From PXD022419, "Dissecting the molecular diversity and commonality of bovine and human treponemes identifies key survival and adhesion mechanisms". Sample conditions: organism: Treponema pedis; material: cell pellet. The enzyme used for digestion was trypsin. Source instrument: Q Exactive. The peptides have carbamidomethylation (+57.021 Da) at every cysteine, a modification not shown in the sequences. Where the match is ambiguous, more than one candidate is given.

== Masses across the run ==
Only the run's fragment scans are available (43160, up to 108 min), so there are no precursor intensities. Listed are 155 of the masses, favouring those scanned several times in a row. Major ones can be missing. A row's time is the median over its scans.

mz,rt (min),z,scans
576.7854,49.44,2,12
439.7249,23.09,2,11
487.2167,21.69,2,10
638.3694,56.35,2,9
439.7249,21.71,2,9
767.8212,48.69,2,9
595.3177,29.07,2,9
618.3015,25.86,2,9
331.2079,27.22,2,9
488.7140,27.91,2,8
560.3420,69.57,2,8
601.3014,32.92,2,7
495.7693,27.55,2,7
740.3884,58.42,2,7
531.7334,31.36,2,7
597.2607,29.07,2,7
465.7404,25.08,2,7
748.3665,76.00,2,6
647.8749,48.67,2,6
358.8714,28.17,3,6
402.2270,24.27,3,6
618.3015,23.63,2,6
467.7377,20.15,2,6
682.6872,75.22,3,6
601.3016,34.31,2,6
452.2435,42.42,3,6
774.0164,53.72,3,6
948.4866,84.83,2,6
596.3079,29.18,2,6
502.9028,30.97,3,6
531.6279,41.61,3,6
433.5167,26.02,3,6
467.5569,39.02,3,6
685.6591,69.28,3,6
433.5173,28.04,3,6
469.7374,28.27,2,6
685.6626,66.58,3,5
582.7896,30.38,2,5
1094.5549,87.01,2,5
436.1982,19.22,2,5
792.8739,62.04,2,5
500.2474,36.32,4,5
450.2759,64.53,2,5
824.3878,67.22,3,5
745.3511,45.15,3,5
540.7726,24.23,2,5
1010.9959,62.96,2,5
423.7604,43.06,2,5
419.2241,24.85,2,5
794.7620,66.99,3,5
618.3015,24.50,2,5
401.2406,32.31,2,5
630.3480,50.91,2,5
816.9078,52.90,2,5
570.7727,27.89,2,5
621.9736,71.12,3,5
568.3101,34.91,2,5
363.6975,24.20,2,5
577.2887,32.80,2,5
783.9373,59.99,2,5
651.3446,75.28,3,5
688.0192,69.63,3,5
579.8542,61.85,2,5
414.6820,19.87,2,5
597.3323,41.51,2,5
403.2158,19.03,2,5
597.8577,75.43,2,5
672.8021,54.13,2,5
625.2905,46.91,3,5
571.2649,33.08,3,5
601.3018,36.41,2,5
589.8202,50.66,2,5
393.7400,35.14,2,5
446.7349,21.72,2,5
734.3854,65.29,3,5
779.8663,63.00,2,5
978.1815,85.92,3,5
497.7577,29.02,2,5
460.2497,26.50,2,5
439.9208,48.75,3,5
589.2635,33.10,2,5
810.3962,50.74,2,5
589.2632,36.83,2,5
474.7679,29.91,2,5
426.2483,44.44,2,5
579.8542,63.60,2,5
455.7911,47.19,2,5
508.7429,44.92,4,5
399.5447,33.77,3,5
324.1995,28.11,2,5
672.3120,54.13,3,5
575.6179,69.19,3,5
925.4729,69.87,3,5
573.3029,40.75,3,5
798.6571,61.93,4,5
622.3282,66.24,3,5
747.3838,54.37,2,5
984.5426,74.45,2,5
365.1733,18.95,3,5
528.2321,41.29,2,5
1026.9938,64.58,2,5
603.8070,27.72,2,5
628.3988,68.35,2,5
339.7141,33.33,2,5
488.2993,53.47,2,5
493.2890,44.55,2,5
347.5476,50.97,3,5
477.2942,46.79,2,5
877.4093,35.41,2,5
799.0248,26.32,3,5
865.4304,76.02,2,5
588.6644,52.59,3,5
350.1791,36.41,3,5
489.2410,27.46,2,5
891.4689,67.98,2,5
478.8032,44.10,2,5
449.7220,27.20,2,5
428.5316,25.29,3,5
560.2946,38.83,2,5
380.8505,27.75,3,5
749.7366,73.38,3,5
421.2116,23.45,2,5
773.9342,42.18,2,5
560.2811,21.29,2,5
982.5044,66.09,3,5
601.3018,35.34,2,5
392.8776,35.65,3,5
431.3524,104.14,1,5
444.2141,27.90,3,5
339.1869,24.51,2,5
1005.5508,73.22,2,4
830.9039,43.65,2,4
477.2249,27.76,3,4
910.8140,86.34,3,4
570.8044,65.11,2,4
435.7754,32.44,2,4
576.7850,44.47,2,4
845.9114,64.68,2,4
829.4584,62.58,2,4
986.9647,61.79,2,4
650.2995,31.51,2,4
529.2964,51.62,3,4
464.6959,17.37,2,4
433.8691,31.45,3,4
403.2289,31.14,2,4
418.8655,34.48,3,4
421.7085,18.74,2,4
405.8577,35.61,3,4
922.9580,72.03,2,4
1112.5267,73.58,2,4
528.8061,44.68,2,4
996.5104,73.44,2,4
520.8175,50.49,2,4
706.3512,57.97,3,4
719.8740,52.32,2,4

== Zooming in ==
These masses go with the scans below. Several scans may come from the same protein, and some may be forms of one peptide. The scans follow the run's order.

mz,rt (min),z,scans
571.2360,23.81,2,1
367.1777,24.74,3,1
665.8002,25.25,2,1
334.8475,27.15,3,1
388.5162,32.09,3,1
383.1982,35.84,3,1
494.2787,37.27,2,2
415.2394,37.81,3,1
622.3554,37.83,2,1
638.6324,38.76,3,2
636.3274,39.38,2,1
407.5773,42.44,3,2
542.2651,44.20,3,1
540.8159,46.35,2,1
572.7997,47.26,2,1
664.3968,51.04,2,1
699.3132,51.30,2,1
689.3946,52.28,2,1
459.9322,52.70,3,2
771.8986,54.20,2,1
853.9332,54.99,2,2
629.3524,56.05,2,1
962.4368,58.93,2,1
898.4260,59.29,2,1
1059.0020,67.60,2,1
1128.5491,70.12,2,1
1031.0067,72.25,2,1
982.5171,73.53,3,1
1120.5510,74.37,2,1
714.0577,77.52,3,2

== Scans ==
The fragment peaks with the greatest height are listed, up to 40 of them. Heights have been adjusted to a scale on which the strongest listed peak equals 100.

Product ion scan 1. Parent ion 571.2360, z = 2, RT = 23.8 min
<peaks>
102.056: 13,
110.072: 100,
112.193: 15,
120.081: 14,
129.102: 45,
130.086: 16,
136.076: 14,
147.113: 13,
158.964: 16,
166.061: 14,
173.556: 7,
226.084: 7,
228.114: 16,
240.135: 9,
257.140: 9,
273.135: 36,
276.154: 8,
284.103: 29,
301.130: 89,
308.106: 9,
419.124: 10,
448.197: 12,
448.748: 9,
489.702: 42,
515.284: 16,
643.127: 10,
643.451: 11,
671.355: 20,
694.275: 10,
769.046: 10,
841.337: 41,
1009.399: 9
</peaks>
Assigned peaks: immonium H at 110.07, b(2) at 301.13, y(1)-18 at 129.10, y(7)^2 at 489.70, y(6) at 841.34, a(2) at 273.14, y(1)-17 at 130.09, immonium F at 120.08, immonium Y at 136.08, y(1) at 147.11, immonium E at 102.06, b(3) at 448.20, int. CEE at 419.12, y(5) at 694.28, int. FC at 308.11, y(2) at 276.15
Top candidate: YHFCEEEK
Confidence in the match: 99%
From: Hemerythrin (TPE_2146, S5ZW94, Treponema pedis)

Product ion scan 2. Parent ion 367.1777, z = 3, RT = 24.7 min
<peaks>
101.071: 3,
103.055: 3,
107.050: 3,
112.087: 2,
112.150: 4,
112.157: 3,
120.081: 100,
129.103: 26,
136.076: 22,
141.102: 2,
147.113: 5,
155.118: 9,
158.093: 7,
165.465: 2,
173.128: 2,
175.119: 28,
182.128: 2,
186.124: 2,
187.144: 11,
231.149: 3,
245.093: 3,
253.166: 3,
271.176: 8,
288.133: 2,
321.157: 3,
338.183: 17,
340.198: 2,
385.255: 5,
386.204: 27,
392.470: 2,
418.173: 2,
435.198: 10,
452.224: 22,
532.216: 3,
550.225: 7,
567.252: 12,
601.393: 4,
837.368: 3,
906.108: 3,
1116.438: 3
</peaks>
Assigned peaks: immonium F at 120.08, y(1) at 175.12, b(4) at 386.20, y(3) at 452.22, immonium Y at 136.08, y(2) at 338.18, y(4) at 567.25, y(3)-17 at 435.20, b(3) at 271.18, y(4)-17 at 550.23, y(1)-17 at 158.09, y(2)-17 at 321.16, b(3)-18 at 253.17, b(2)-18 at 182.13, immonium R-17 at 112.09
Top candidate: KAADFDNYR
Confidence in the match: 99%
From: Protein GrpE (grpE, A0A0B7GTD2, Treponema phagedenis)

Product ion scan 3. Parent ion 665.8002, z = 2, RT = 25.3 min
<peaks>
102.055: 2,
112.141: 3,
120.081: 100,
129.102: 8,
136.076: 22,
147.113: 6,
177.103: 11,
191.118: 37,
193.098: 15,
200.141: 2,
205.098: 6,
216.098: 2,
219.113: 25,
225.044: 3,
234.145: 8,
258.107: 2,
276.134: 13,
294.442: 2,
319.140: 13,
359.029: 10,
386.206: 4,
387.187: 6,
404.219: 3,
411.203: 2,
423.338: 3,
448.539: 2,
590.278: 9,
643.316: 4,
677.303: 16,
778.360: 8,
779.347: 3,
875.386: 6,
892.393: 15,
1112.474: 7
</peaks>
Assigned peaks: immonium F at 120.08, a(2) at 191.12, b(2) at 219.11, immonium Y at 136.08, y(6) at 677.30, y(8) at 892.39, b(3) at 276.13, y(5) at 590.28, y(7) at 778.36, y(1)-18 at 129.10, y(10) at 1112.47, y(1) at 147.11, y(3)-17 at 387.19, y(8)-17 at 875.39, y(3)-18 at 386.21, y(3) at 404.22, immonium E at 102.06, int. EQ at 258.11, int. NT at 216.10
Top candidate: FAGYNTSGEQEK
Confidence in the match: 99%
From: Metallo-beta-lactamase (TPE_1223, S5ZZK3, Treponema pedis)

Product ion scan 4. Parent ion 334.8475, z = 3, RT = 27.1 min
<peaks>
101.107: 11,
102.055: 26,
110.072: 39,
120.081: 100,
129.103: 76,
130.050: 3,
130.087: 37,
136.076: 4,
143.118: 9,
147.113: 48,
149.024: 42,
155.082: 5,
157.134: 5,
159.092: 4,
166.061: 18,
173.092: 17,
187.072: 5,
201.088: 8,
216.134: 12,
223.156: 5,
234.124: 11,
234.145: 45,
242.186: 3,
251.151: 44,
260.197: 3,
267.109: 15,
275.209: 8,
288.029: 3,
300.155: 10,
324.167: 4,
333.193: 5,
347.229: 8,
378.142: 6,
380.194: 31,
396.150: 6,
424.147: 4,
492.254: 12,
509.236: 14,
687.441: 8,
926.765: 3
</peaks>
Assigned peaks: immonium F at 120.08, y(1)-18 at 129.10, y(1) at 147.11, y(2) at 234.15, b(2) at 251.15, immonium H at 110.07, y(1)-17 at 130.09, b(3) at 380.19, immonium E at 102.06, int. HE at 267.11, b(4) at 509.24, y(2)-18 at 216.13, immonium K at 101.11, y(3) at 347.23, int. HEE-18 at 378.14, int. HEE at 396.15, a(2) at 223.16
Top candidate: IHEEFISK
Confidence in the match: 99%
From: Hemerythrin (TPE_2146, S5ZW94, Treponema pedis)

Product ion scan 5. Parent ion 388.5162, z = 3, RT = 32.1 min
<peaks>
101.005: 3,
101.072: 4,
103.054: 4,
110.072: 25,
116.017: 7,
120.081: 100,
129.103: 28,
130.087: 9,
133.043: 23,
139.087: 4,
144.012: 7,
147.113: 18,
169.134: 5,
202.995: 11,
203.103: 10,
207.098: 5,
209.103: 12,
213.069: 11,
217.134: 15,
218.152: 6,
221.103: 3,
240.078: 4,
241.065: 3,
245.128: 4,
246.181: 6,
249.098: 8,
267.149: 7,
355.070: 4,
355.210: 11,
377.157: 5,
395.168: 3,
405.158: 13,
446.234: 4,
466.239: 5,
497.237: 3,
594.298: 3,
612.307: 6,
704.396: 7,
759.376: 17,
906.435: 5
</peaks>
Assigned peaks: immonium F at 120.08, y(1)-18 at 129.10, immonium H at 110.07, a(1) at 133.04, y(1) at 147.11, y(6) at 759.38, int. PF-28 at 217.13, b(3) at 405.16, int. HA at 209.10, y(3) at 355.21, y(1)-17 at 130.09, y(5) at 612.31, y(2) at 218.15, y(4)-17 at 466.24, a(3) at 377.16, y(7) at 906.44, int. PF at 245.13, immonium Q at 101.07, b(2)-18 at 240.08, y(5)-18 at 594.30, int. EQH at 395.17
Top candidate: CPFFEQHAK
Confidence in the match: 99%
From: Hemerythrin (TPE_2146, S5ZW94, Treponema pedis)

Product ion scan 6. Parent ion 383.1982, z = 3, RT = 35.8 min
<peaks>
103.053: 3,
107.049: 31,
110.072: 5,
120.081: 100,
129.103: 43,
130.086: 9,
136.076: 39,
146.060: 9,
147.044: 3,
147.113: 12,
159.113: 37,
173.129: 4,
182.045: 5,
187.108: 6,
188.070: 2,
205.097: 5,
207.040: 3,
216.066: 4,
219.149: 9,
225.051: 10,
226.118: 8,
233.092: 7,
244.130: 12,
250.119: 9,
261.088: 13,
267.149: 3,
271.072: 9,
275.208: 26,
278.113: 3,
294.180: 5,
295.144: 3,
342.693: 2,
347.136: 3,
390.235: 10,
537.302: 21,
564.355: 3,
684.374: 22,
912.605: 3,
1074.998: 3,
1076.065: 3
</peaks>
Assigned peaks: immonium F at 120.08, y(1)-18 at 129.10, immonium Y at 136.08, y(2) at 275.21, y(5) at 684.37, y(4) at 537.30, b(2)-17 at 261.09, y(1) at 147.11, int. DK at 244.13, y(3) at 390.24, a(2) at 250.12, y(1)-17 at 130.09, y(3)-17^2 at 187.11, int. FF-28 at 267.15, b(3)-18 at 347.14, int. FF at 295.14, b(2) at 278.11, y(5)^2 at 342.69
Top candidate: NYSVFFDKK
Confidence in the match: 99%
From: Lipoprotein (TPE_0843, S6A875, Treponema pedis)

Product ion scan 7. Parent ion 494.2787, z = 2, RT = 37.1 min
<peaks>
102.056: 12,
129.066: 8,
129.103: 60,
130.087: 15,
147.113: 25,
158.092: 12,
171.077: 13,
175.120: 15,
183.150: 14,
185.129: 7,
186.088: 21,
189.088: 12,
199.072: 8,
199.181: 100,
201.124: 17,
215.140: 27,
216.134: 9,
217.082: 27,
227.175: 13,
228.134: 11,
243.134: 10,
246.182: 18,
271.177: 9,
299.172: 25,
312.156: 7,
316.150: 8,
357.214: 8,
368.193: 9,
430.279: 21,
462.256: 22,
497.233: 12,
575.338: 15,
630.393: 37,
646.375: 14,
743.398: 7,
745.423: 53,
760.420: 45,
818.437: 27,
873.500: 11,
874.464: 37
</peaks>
Assigned peaks: y(7) at 745.42, y(8) at 874.46, y(6) at 630.39, a(2) at 215.14, y(4) at 430.28, y(1) at 175.12, y(1)-17 at 158.09, immonium E at 102.06, b(2) at 243.13, y(2)-17 at 271.18, int. DSI at 316.15
Top candidate: IEDSIAALR
Confidence in the match: 99%
From: Chaperone protein DnaK (dnaK, S6A8V5, Treponema pedis)
Another precursor seems to contribute: IINALSEVK [z=2] - y(1) at 147.11, b(2) at 227.18, y(2) at 246.18, y(4) at 462.26, y(5) at 575.34, y(6) at 646.38, y(7) at 760.42, y(8) at 873.50

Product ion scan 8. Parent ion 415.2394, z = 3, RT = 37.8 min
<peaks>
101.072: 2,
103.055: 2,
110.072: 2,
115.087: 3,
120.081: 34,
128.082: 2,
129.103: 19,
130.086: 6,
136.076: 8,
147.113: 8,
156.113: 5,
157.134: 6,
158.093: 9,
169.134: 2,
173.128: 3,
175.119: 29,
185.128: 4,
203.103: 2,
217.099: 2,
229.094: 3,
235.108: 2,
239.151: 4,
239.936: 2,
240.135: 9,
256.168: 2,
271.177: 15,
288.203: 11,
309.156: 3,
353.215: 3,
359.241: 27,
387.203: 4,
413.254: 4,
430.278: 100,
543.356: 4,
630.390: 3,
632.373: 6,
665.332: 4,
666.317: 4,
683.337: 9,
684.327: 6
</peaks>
Against scan 7, the neutral mass is about 256.15 Da heavier. Recurring here: that scan's y(1), y(4) and y(6).
Assigned peaks: y(4) at 430.28, y(1) at 175.12, y(3) at 359.24, y(2)-17 at 271.18, y(2) at 288.20, b(6)-18 at 683.34, b(2)-17 at 240.14, y(1)-17 at 158.09, b(6)-17 at 684.33, int. IA-28 at 157.13, int. IA at 185.13, b(2)-18 at 239.15, y(4)-17 at 413.25, b(3)-17 at 353.22, y(6) at 630.39, int. IAA at 256.17, a(1) at 101.07
Top candidate: QKIEDSIAALR
Confidence in the match: 98%
From: Chaperone protein DnaK (dnaK, S6A8V5, Treponema pedis)

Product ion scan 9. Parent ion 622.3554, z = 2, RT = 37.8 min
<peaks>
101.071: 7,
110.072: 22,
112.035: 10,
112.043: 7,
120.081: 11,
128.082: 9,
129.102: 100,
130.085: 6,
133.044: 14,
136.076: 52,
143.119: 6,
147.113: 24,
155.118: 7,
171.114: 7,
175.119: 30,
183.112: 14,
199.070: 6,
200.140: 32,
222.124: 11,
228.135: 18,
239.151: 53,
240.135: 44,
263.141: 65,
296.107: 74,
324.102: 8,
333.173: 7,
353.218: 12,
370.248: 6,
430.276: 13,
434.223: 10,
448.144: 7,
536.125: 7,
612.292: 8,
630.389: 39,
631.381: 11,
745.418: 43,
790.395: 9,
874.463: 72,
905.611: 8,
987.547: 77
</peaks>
The same neutral mass as scan 8, at another charge and at about the same time. Recurring here: scan 8's y(1), y(4) and y(6).
Assigned peaks: y(9) at 987.55, y(8) at 874.46, b(2)-18 at 239.15, b(2)-17 at 240.14, y(7) at 745.42, y(6) at 630.39, y(1) at 175.12, y(4) at 430.28, b(3)-17 at 353.22, a(1) at 101.07, b(3) at 370.25
Top candidate: QKIEDSIAALR
Confidence in the match: 98%
From: Chaperone protein DnaK (dnaK, S6A8V5, Treponema pedis)

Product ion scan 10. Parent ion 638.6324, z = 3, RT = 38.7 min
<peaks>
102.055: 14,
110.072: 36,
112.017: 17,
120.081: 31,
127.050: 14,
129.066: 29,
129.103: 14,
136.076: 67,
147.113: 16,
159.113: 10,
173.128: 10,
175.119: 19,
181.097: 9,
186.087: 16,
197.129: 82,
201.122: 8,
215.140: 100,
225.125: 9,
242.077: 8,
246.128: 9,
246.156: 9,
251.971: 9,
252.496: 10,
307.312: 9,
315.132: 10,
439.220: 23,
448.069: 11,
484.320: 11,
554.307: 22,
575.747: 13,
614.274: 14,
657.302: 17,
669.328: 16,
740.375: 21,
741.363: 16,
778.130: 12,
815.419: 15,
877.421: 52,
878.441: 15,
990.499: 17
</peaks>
Assigned peaks: a(2) at 215.14, immonium Y at 136.08, y(7) at 877.42, immonium H at 110.07, y(7)^2 at 439.22, y(4) at 554.31, y(6) at 740.38, y(1) at 175.12, y(10)^2 at 657.30, y(8) at 990.50, y(12)-18^2 at 741.36, y(5) at 669.33, a(1) at 102.06, b(11)-18^2 at 614.27, b(2)-18 at 225.13
Top candidate: EIGDSVYCIHADIHER
Confidence in the match: 90%
From: Metallo-beta-lactamase (TPE_1223, S5ZZK3, Treponema pedis)

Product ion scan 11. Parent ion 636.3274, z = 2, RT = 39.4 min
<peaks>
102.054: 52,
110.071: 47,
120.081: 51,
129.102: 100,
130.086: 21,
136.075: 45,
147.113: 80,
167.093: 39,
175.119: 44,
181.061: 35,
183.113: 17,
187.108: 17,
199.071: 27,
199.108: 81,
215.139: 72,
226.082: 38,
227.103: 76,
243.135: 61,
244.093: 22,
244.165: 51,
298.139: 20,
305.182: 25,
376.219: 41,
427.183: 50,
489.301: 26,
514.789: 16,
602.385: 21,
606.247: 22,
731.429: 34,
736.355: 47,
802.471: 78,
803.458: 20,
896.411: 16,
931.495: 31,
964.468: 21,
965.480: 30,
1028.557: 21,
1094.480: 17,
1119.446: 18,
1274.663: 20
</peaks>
Assigned peaks: y(1)-18 at 129.10, y(1) at 147.11, y(8) at 802.47, a(1) at 102.05, int. PEAE at 427.18, y(4) at 376.22, b(2)-18 at 226.08, y(7) at 731.43, y(9) at 931.50, y(5) at 489.30, y(3) at 305.18, b(2) at 244.09, y(1)-17 at 130.09, y(6) at 602.39, y(10) at 1028.56, int. PEA at 298.14, y(10)^2 at 514.79
Top candidate: ENPEAEIIASAK
Confidence in the match: 99%
From: Metallo-beta-lactamase (TPE_1223, S5ZZK3, Treponema pedis)

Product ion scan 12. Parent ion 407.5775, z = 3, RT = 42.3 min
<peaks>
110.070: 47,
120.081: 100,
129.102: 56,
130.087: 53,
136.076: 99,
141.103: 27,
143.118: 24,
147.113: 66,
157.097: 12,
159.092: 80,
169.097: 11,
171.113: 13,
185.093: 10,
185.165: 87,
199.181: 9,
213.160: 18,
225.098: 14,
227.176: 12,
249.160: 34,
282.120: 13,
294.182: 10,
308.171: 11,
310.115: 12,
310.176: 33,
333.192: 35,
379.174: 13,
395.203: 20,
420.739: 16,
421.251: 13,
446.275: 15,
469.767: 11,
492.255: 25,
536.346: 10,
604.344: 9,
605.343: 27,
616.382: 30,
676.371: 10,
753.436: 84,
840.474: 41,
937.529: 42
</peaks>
Assigned peaks: a(2) at 185.17, y(6) at 753.44, immonium W at 159.09, y(1) at 147.11, y(1)-18 at 129.10, y(1)-17 at 130.09, immonium H at 110.07, y(8) at 937.53, y(7) at 840.47, y(2) at 333.19, y(5) at 616.38, b(6) at 605.34, int. AP-28 at 141.10, int. PSHGI at 492.26, int. VA-28 at 143.12, int. SHGI at 395.20, b(2) at 213.16, y(7)^2 at 420.74, y(3) at 446.28, int. SH at 225.10, int. VA at 171.11, int. PSHG at 379.17, int. SHG at 282.12, int. PS-28 at 157.10, int. IL at 227.18, int. HGI at 308.17, int. AP at 169.10, int. PS at 185.09, int. IL-28 at 199.18
Top candidate: IVAPSHGILWK
Confidence in the match: 99%
From: Metallo-beta-lactamase (TPE_1223, S5ZZK3, Treponema pedis)

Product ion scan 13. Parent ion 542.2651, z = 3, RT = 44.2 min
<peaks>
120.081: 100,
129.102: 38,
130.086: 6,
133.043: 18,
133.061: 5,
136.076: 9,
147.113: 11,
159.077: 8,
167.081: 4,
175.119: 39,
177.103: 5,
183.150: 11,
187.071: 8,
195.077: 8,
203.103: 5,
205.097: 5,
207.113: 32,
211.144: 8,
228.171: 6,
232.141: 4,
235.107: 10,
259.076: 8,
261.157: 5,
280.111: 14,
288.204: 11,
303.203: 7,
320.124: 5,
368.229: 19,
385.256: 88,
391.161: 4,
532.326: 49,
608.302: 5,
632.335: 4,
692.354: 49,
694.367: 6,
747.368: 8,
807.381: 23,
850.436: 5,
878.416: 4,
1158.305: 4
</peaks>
Assigned peaks: immonium F at 120.08, y(3) at 385.26, y(5) at 692.35, y(4) at 532.33, y(1) at 175.12, y(6) at 807.38, y(3)-17 at 368.23, immonium C(cam) at 133.04, y(2) at 288.20, b(2)-17 at 211.14, b(7) at 747.37, int. DA at 187.07, int. DA-28 at 159.08, b(2) at 228.17, int. GF at 205.10, int. GFD at 320.12, int. GF-28 at 177.10, b(6) at 632.34, int. AGFD at 391.16, y(7) at 878.42
Top candidate: VKEAGFDADCFPLR
Confidence in the match: 98%
From: Lipoprotein (TPE_0843, S6A875, Treponema pedis)

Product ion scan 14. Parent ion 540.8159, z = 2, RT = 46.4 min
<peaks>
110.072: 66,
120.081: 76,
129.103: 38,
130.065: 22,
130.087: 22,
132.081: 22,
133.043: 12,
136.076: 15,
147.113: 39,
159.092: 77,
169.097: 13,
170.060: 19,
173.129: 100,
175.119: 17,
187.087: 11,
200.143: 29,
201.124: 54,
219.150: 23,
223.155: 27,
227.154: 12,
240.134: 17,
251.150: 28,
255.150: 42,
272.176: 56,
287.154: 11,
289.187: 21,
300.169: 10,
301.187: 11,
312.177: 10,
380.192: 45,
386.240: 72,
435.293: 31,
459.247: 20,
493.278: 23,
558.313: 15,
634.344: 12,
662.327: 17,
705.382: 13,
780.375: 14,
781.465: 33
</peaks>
Assigned peaks: immonium W at 159.09, immonium H at 110.07, a(2) at 272.18, y(2)-17 at 201.12, int. LEH at 380.19, y(1) at 147.11, y(1)-18 at 129.10, y(7) at 781.47, int. LLEH at 493.28, y(1)-17 at 130.09, y(3) at 289.19, b(2) at 300.17
Top candidate: WLLEHIAAK
Confidence in the match: 90%
From: Hemerythrin (TPE_2146, S5ZW94, Treponema pedis)

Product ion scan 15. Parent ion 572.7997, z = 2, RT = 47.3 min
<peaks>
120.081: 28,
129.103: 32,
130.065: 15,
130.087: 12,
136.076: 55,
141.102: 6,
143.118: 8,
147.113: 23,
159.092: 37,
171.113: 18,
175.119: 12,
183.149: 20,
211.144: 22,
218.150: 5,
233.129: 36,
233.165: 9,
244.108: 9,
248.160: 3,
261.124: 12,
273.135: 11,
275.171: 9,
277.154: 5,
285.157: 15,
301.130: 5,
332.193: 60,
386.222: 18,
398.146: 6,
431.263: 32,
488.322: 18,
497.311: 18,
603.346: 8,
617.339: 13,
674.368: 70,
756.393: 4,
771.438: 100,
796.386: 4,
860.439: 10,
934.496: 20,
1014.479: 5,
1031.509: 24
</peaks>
Assigned peaks: y(7) at 674.37, y(4) at 332.19, immonium W at 159.09, y(1)-18 at 129.10, y(5) at 431.26, y(10) at 1031.51, y(1) at 147.11, b(2) at 171.11, b(3) at 285.16, y(6) at 617.34, y(1)-17 at 130.09, int. NW-28 at 273.14, y(8) at 860.44, int. WG at 244.11, y(3) at 275.17, a(2) at 143.12, int. NW at 301.13, y(2) at 218.15, y(10)-17 at 1014.48, b(7)-17 at 796.39
Top candidate: IGNWGWVGGAK
Confidence in the match: 99%
From: Metallo-beta-lactamase (TPE_1223, S5ZZK3, Treponema pedis)
Another precursor seems to contribute: LPYPADSIIR [z=2] - y(1) at 175.12, b(2) at 211.14, y(4) at 488.32, y(5) at 603.35, y(7) at 771.44, y(8) at 934.50

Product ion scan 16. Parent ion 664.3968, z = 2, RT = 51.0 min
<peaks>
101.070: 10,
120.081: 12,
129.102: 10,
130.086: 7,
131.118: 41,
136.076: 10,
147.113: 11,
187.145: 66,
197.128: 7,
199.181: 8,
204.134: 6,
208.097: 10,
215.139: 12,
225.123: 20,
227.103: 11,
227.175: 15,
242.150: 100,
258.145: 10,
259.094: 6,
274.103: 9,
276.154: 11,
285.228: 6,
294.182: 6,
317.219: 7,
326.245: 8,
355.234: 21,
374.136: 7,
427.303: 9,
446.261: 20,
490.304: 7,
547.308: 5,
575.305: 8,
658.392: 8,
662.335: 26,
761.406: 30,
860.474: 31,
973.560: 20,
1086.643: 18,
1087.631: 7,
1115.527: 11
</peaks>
Assigned peaks: b(2) at 242.15, y(8) at 860.47, y(7) at 761.41, y(6) at 662.34, b(3) at 355.23, y(4) at 446.26, b(2)-17 at 225.12, y(9) at 973.56, y(10) at 1086.64, int. IL at 227.18, y(2) at 276.15, y(1) at 147.11, immonium Q at 101.07, y(1)-18 at 129.10, y(2)-18 at 258.15, int. SEG at 274.10, int. IL-28 at 199.18, int. ILV at 326.25, y(5) at 575.31, y(1)-17 at 130.09
Top candidate: LQILVVSEGIEK
Confidence in the match: 99%
From: Lipoprotein (TPE_0843, S6A875, Treponema pedis)

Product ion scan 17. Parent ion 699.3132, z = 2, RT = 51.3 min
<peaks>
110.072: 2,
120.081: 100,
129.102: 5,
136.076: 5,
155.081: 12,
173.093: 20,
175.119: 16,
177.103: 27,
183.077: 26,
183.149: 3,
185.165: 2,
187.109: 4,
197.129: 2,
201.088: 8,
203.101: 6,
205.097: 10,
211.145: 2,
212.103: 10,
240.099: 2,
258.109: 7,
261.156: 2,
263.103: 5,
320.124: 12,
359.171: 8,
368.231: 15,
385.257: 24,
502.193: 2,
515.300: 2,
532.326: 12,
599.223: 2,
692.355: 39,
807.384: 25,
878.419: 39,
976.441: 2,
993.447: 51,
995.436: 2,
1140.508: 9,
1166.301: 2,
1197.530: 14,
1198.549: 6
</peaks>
Compared with scan 13, this peptide measures about 227.16 Da lighter. Recurring here: scan 13's y(1), y(3), y(4), y(5), y(6) and y(7).
Assigned peaks: immonium F at 120.08, y(8) at 993.45, y(5) at 692.36, y(7) at 878.42, int. GF-28 at 177.10, b(2)-18 at 183.08, y(6) at 807.38, y(3) at 385.26, a(2) at 173.09, y(1) at 175.12, y(3)-17 at 368.23, y(10) at 1197.53, int. GFD at 320.12, y(4) at 532.33, int. GF at 205.10, y(9) at 1140.51, b(2) at 201.09, b(3) at 258.11, int. FD at 263.10, int. PL-28 at 183.15, y(4)-17 at 515.30, b(5)-18 at 502.19, b(3)-18 at 240.10, int. PL at 211.15
Top candidate: EAGFDADCFPLR
Confidence in the match: 99%
From: Lipoprotein (TPE_0843, S6A875, Treponema pedis)

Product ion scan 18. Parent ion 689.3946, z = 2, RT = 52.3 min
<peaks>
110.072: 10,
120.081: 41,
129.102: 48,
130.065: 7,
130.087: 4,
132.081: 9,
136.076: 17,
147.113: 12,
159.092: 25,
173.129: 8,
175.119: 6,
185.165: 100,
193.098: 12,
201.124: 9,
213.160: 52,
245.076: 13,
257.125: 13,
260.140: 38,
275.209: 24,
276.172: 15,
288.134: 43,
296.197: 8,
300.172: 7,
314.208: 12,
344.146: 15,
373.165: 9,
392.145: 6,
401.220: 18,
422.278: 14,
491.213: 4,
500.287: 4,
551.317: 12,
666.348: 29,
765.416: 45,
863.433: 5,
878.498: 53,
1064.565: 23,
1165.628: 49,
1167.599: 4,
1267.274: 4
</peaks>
Assigned peaks: a(2) at 185.17, y(7) at 878.50, b(2) at 213.16, y(9) at 1165.63, y(1)-18 at 129.10, y(6) at 765.42, int. TW at 288.13, immonium F at 120.08, int. TW-28 at 260.14, y(5) at 666.35, immonium W at 159.09, y(2) at 275.21, int. TWL at 401.22, int. FK at 276.17, int. VDE at 344.15, y(3) at 422.28, int. DE at 245.08, b(3) at 314.21, y(4) at 551.32, y(1) at 147.11, int. VT at 201.12, int. VT-28 at 173.13, b(3)-18 at 296.20, int. WL at 300.17, int. DEF at 392.15, int. VDEF at 491.21, b(4) at 500.29, y(1)-17 at 130.09
Top candidate: IVTWLVDEFKK
Confidence in the match: 99%
From: Chaperone protein DnaK (dnaK, S6A8V5, Treponema pedis)

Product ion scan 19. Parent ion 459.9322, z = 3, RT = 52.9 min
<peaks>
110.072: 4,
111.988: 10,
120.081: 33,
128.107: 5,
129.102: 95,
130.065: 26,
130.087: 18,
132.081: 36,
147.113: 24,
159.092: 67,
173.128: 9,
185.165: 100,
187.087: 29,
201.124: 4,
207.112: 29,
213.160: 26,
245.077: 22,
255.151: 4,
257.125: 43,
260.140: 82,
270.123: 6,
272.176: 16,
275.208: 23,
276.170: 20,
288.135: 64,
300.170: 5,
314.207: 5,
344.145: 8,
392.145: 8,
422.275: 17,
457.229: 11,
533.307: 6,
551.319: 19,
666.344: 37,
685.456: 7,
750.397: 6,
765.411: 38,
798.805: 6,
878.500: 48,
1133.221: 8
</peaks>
The same neutral mass as scan 18, in a different charge state. Shared peaks include that scan's b(3), y(1), y(2), y(3), y(4), y(5), y(6) and y(7).
Assigned peaks: a(2) at 185.17, y(1)-18 at 129.10, int. TW-28 at 260.14, immonium W at 159.09, int. TW at 288.14, y(7) at 878.50, y(6) at 765.41, y(5) at 666.34, immonium F at 120.08, b(2) at 213.16, y(1) at 147.11, y(2) at 275.21, int. DE at 245.08, int. FK at 276.17, y(4) at 551.32, y(1)-17 at 130.09, y(3) at 422.28, int. WL-28 at 272.18, int. LVDE at 457.23, int. VT-28 at 173.13, int. DEF at 392.15, int. VDE at 344.15, y(4)-18 at 533.31, int. TW-18 at 270.12, b(3) at 314.21, int. WL at 300.17, int. VT at 201.12
Top candidate: IVTWLVDEFKK
Confidence in the match: 99%
From: Chaperone protein DnaK (dnaK, S6A8V5, Treponema pedis)

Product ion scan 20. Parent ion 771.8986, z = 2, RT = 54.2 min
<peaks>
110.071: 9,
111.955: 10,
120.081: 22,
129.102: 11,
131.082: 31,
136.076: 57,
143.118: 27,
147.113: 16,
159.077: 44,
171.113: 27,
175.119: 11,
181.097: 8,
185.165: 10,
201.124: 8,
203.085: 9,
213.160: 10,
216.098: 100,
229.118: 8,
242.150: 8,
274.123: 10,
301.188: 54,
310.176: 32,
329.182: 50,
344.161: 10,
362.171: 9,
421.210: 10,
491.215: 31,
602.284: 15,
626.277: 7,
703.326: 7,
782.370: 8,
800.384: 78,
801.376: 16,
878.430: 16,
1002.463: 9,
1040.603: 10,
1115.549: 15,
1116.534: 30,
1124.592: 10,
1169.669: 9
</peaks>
Assigned peaks: b(3) at 216.10, y(6) at 800.38, immonium Y at 136.08, a(4) at 301.19, b(4) at 329.18, b(2) at 159.08, y(2) at 310.18, a(2) at 131.08, int. PTYE at 491.22, int. GL-28 at 143.12, int. GL at 171.11, y(1) at 147.11, y(9) at 1115.55, y(4) at 602.28, y(1)-18 at 129.10, int. LV-28 at 185.17, int. PTY-18 at 344.16, int. LV at 213.16, y(3)-18 at 421.21, int. AM at 203.09, y(8) at 1002.46, int. PTY at 362.17, int. AGL at 242.15, y(6)-18 at 782.37, y(5) at 703.33
Top candidate: SAGLVLAMPTYEYK
Confidence in the match: 99%
From: Metallo-beta-lactamase (TPE_1223, S5ZZK3, Treponema pedis)

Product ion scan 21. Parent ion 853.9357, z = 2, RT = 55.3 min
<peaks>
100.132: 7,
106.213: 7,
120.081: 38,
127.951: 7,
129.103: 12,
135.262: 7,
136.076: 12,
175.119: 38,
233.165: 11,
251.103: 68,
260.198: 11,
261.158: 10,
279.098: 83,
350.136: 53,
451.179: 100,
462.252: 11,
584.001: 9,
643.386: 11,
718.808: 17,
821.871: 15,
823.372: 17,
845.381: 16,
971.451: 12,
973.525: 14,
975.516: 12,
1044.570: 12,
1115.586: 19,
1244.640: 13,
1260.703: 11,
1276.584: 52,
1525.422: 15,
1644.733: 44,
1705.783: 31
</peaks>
Assigned peaks: b(2) at 279.10, a(2) at 251.10, b(3) at 350.14, y(11) at 1115.59, y(9) at 973.53, y(12) at 1244.64, y(1)-18 at 129.10, y(10) at 1044.57, immonium Y at 136.08, y(4) at 462.25, y(2) at 260.20
Top candidate: DYAIEAAGLQNVSDLK
Confidence in the match: 99%
From: Lipoprotein (TPE_0843, S6A875, Treponema pedis)

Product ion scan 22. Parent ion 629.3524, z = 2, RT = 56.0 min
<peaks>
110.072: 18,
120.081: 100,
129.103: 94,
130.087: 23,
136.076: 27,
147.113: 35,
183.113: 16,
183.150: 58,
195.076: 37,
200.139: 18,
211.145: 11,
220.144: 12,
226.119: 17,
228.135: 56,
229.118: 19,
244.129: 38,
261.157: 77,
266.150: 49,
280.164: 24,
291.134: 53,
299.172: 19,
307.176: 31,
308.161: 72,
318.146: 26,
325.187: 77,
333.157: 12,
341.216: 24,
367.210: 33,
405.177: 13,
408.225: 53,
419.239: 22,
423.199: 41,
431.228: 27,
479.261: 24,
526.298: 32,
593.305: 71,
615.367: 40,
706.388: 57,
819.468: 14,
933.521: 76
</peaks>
Assigned peaks: immonium F at 120.08, y(1)-18 at 129.10, y(2) at 261.16, b(3) at 325.19, y(8) at 933.52, b(3)-17 at 308.16, y(5) at 593.31, int. PI-28 at 183.15, y(6) at 706.39, int. IN at 228.14, y(3) at 408.23, y(2)-17 at 244.13, b(2)-17 at 195.08, y(1) at 147.11, b(3)-18 at 307.18, y(4) at 479.26, int. INL at 341.22, y(1)-17 at 130.09, int. LNA at 299.17, int. IN-28 at 200.14, y(7) at 819.47, int. NAF at 333.16, int. PI at 211.15
Top candidate: NPINLLNAFNK
Confidence in the match: 99%
From: Lipoprotein (TPE_0843, S6A875, Treponema pedis)

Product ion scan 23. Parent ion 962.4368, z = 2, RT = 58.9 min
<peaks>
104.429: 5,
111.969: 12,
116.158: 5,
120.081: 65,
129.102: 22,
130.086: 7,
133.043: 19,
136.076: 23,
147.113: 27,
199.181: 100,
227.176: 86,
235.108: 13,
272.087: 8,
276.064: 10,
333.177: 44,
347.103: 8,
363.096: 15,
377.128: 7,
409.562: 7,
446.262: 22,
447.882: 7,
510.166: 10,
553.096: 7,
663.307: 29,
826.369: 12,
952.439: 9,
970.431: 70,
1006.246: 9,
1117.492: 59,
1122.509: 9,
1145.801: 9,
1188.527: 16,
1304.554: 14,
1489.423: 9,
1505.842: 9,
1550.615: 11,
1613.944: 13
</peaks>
Assigned peaks: a(2) at 199.18, b(2) at 227.18, y(9) at 970.43, immonium F at 120.08, y(10) at 1117.49, y(3) at 333.18, y(6) at 663.31, y(1) at 147.11, immonium Y at 136.08, y(4) at 446.26, y(1)-18 at 129.10, immonium C(cam) at 133.04, y(11) at 1188.53, int. SCD at 363.10, int. FS at 235.11, y(7) at 826.37, y(14) at 1550.62, int. FSCD at 510.17, int. CD at 276.06, int. CDA at 347.10, y(1)-17 at 130.09
Top candidate: ILFSCDAFGSYGCIGEK
Confidence in the match: 99%
From: Metallo-beta-lactamase (TPE_1223, S5ZZK3, Treponema pedis)

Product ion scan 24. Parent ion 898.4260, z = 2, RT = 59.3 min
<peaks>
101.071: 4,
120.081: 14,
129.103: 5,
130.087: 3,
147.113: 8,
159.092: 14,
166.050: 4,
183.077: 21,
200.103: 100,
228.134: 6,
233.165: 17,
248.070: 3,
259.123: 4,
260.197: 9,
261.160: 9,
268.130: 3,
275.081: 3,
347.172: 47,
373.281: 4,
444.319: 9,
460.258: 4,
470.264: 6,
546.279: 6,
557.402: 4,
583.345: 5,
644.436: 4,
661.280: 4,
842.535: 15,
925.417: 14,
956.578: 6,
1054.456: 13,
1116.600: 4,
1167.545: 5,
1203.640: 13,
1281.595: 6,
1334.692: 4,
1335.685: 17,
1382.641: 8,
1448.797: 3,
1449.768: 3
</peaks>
Assigned peaks: immonium W at 159.09, y(7) at 925.42, y(8) at 1054.46, y(11) at 1382.64, y(4) at 546.28, b(2) at 228.13, y(10) at 1281.60, y(9) at 1167.55, immonium Q at 101.07
Top candidate: LNWTNLESYEWQGR
Confidence in the match: 99%
From: Metallo-beta-lactamase (TPE_1223, S5ZZK3, Treponema pedis)
Another precursor seems to contribute: AQFIMSCNPTSLAILK [z=2] - y(1) at 147.11, b(2) at 200.10, y(2) at 260.20, b(3) at 347.17, y(3) at 373.28, y(4) at 444.32, b(4) at 460.26, y(5) at 557.40, y(6) at 644.44, y(8) at 842.54, y(9) at 956.58, y(11) at 1203.64

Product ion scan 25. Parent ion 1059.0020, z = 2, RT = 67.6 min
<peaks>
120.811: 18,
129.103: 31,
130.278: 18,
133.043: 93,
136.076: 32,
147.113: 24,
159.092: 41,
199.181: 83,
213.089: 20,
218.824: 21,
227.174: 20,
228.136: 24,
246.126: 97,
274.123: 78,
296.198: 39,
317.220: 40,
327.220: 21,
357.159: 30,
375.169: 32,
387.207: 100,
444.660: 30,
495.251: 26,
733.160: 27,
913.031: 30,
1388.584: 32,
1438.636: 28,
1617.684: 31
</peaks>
Assigned peaks: b(3) at 387.21, immonium C(cam) at 133.04, a(2) at 199.18, immonium W at 159.09, y(3) at 317.22, immonium Y at 136.08, int. CLT at 375.17, y(1)-18 at 129.10, y(13) at 1617.68, int. CLT-18 at 357.16, y(1) at 147.11, b(2) at 227.17
Top candidate: LLCLTEDWSFENYEGLK
Confidence in the match: 75%
From: Lipoprotein (TPE_0843, S6A875, Treponema pedis), if the peptide is right

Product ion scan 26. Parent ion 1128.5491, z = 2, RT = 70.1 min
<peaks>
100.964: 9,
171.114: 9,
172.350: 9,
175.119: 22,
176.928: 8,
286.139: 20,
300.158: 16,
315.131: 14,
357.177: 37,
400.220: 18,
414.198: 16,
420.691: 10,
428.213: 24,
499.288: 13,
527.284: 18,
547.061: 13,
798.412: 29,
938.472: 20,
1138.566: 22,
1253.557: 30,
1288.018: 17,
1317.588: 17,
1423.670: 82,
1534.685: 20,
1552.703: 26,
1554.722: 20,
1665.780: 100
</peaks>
Assigned peaks: b(4) at 357.18, y(6) at 798.41, b(5) at 428.21, y(1) at 175.12, y(8)-64 at 938.47, int. GLD at 286.14, b(6) at 527.28, a(5) at 400.22, y(11) at 1317.59, int. LDA at 300.16, a(6) at 499.29
Top candidate: AGLDAVIEGIDEAGM(+15.99)PYSIYR
Confidence in the match: 90%
From: Metallo-beta-lactamase (TPE_1223, S5ZZK3, Treponema pedis)

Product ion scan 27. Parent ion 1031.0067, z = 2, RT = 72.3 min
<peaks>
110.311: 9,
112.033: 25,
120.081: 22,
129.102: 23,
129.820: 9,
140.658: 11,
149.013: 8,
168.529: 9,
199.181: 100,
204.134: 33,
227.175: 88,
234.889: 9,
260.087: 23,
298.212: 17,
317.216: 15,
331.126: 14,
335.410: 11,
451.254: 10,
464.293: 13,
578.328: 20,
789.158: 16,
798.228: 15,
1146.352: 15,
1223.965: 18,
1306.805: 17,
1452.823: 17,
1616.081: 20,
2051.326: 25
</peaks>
Assigned peaks: a(2) at 199.18, b(2) at 227.18, y(2) at 204.13, y(1)-18 at 129.10, int. SGD at 260.09, immonium F at 120.08, y(5) at 578.33, b(3) at 298.21, y(3) at 317.22, int. ASGD at 331.13
Top candidate: ILASGDMDAGIEFYNFLGK
Confidence in the match: 90%
From: Hemerythrin (TPE_2146, S5ZW94, Treponema pedis)

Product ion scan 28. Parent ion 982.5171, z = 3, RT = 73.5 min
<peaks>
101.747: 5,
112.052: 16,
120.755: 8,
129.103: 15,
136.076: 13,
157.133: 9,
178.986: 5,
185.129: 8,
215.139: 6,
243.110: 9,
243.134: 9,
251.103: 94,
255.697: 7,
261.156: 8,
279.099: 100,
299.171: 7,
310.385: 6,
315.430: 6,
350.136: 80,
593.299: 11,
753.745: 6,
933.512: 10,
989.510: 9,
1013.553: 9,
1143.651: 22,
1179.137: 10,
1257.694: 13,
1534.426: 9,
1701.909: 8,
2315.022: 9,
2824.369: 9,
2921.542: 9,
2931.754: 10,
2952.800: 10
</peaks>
Compared with scan 22, this peptide measures about 1687.84 Da heavier. Shared peaks include that scan's y(2), y(5) and y(8).
Assigned peaks: b(2) at 279.10, a(2) at 251.10, b(3) at 350.14, y(10) at 1143.65, y(1)-18 at 129.10, y(11) at 1257.69, immonium Y at 136.08, y(5) at 593.30, y(8) at 933.51, int. IE at 243.13, int. QN at 243.11, int. AI-28 at 157.13, int. AI at 185.13, y(2) at 261.16, int. GLQ at 299.17, int. IE-28 at 215.14
Top candidate: DYAIEAAGLQNVSDLKNPINLLNAFNK
Confidence in the match: 90%
From: Lipoprotein (TPE_0843, S6A875, Treponema pedis)

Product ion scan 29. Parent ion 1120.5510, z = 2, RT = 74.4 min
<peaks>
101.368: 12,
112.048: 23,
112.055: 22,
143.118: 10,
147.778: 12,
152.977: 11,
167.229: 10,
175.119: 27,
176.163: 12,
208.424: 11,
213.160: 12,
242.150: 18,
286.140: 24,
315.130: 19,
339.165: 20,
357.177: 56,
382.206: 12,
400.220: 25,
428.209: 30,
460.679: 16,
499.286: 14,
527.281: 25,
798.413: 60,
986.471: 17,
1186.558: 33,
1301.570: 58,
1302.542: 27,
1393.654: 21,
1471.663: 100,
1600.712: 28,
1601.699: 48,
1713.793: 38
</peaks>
Against scan 26, this peptide measures about 16.00 Da lighter. Recurring here: scan 26's b(4), b(5), b(6), y(1) and y(6). Moved by the same mass: scan 26's y(11) to 1301.57.
Assigned peaks: y(13) at 1471.66, y(6) at 798.41, y(11) at 1301.57, b(4) at 357.18, y(15) at 1713.79, y(10) at 1186.56, b(5) at 428.21, y(14) at 1600.71, y(1) at 175.12, b(6) at 527.28, a(5) at 400.22, int. GLD at 286.14, b(4)-18 at 339.17, b(3) at 242.15, y(8) at 986.47, a(6) at 499.29, int. VI at 213.16
Top candidate: AGLDAVIEGIDEAGMPYSIYR
Confidence in the match: 99%
From: Metallo-beta-lactamase (TPE_1223, S5ZZK3, Treponema pedis)

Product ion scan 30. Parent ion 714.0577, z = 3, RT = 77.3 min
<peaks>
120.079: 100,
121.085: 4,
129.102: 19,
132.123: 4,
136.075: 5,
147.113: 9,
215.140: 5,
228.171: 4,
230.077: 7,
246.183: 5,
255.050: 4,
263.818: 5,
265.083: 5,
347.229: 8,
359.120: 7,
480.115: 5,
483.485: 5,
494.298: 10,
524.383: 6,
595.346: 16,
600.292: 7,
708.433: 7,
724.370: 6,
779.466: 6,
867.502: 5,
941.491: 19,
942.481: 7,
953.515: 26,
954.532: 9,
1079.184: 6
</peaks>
Assigned peaks: immonium F at 120.08, y(1)-18 at 129.10, b(8) at 941.49, y(5) at 595.35, y(4) at 494.30, y(1) at 147.11, y(3) at 347.23, b(5) at 600.29, int. ND at 230.08, int. NDE at 359.12, y(6) at 708.43, y(7) at 779.47, y(2) at 246.18, int. LT at 215.14, y(2)-18 at 228.17
Top candidate: LKNDEILDFVSSALTFTVK
Confidence in the match: 99%
From: Lipoprotein (TPE_0843, S6A875, Treponema pedis)

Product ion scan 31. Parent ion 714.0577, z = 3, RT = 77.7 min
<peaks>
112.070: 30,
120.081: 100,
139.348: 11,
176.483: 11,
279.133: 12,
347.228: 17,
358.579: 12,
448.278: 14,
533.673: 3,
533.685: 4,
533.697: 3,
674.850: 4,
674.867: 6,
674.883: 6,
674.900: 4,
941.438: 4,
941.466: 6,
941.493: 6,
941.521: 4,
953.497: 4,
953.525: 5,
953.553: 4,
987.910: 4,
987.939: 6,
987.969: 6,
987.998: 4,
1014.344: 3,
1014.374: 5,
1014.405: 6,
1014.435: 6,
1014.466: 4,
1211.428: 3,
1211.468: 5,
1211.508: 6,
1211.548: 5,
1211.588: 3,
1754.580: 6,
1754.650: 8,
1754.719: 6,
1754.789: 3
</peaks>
Assigned peaks: immonium F at 120.08, y(3) at 347.23, b(8) at 941.49, y(17)-17^2 at 941.47, y(9) at 953.53
Top candidate: LKNDEILDFVSSALTFTVK
Confidence in the match: 60%
From: Lipoprotein (TPE_0843, S6A875, Treponema pedis), if the peptide is right

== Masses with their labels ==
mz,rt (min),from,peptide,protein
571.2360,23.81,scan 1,YHFCEEEK,Hemerythrin (S5ZW94)
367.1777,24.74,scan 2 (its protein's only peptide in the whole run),KAADFDNYR,grpE (rests on one peptide)
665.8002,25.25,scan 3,FAGYNTSGEQEK,Metallo-beta-lactamase (S5ZZK3)
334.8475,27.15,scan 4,IHEEFISK,Hemerythrin (S5ZW94)
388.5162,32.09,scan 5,CPFFEQHAK,Hemerythrin (S5ZW94)
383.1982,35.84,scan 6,NYSVFFDKK,Lipoprotein (S6A875)
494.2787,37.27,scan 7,IEDSIAALR,dnaK
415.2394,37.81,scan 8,QKIEDSIAALR,dnaK
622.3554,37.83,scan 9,QKIEDSIAALR,dnaK
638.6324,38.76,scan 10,EIGDSVYCIHADIHER,Metallo-beta-lactamase (S5ZZK3)
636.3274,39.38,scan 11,ENPEAEIIASAK,Metallo-beta-lactamase (S5ZZK3)
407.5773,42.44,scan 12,IVAPSHGILWK,Metallo-beta-lactamase (S5ZZK3)
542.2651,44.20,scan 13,VKEAGFDADCFPLR,Lipoprotein (S6A875)
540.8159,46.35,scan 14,WLLEHIAAK,Hemerythrin (S5ZW94)
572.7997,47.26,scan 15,IGNWGWVGGAK,Metallo-beta-lactamase (S5ZZK3)
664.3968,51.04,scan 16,LQILVVSEGIEK,Lipoprotein (S6A875)
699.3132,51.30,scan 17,EAGFDADCFPLR,Lipoprotein (S6A875)
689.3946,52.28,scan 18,IVTWLVDEFKK,dnaK
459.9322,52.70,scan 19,IVTWLVDEFKK,dnaK
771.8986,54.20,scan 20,SAGLVLAMPTYEYK,Metallo-beta-lactamase (S5ZZK3)
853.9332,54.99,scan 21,DYAIEAAGLQNVSDLK,Lipoprotein (S6A875)
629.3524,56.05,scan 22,NPINLLNAFNK,Lipoprotein (S6A875)
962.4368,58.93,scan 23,ILFSCDAFGSYGCIGEK,Metallo-beta-lactamase (S5ZZK3)
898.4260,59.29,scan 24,LNWTNLESYEWQGR,Metallo-beta-lactamase (S5ZZK3)
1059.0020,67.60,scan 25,LLCLTEDWSFENYEGLK (uncertain),"Lipoprotein (S6A875), if the peptide is right"
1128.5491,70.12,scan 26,AGLDAVIEGIDEAGM(+15.99)PYSIYR,Metallo-beta-lactamase (S5ZZK3)
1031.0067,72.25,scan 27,ILASGDMDAGIEFYNFLGK,Hemerythrin (S5ZW94)
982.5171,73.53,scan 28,DYAIEAAGLQNVSDLKNPINLLNAFNK,Lipoprotein (S6A875)
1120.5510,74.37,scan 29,AGLDAVIEGIDEAGMPYSIYR,Metallo-beta-lactamase (S5ZZK3)
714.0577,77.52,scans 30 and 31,LKNDEILDFVSSALTFTVK,Lipoprotein (S6A875)

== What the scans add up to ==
- Scans 1, 4, 5, 14 and 27: 5 peptides of Hemerythrin (TPE_2146, S5ZW94, Treponema pedis). These scans cover residues 67-74, 81-97 and 104-131 of its 148 residues.
- Scans 3, 10, 11, 12, 15, 20, 23, 24, 26 and 29: 9 peptides of Metallo-beta-lactamase (TPE_1223, S5ZZK3, Treponema pedis). These scans cover residues 5-20, 98-109, 164-180, 227-237, 250-261, 276-296, 312-325, 350-360 and 370-383 of its 408 residues.
- Scans 6, 13, 16, 17, 21, 22, 28 and 30: 8 peptides of Lipoprotein (TPE_0843, S6A875, Treponema pedis). These scans cover residues 84-95, 101-114, 130-138 and 159-204 of its 213 residues. Scans 25 and 31 may belong here too.
- Scans 7, 8, 9, 18 and 19: 3 peptides of Chaperone protein DnaK (dnaK, S6A8V5, Treponema pedis). These scans cover residues 230-240 and 557-567 of its 646 residues.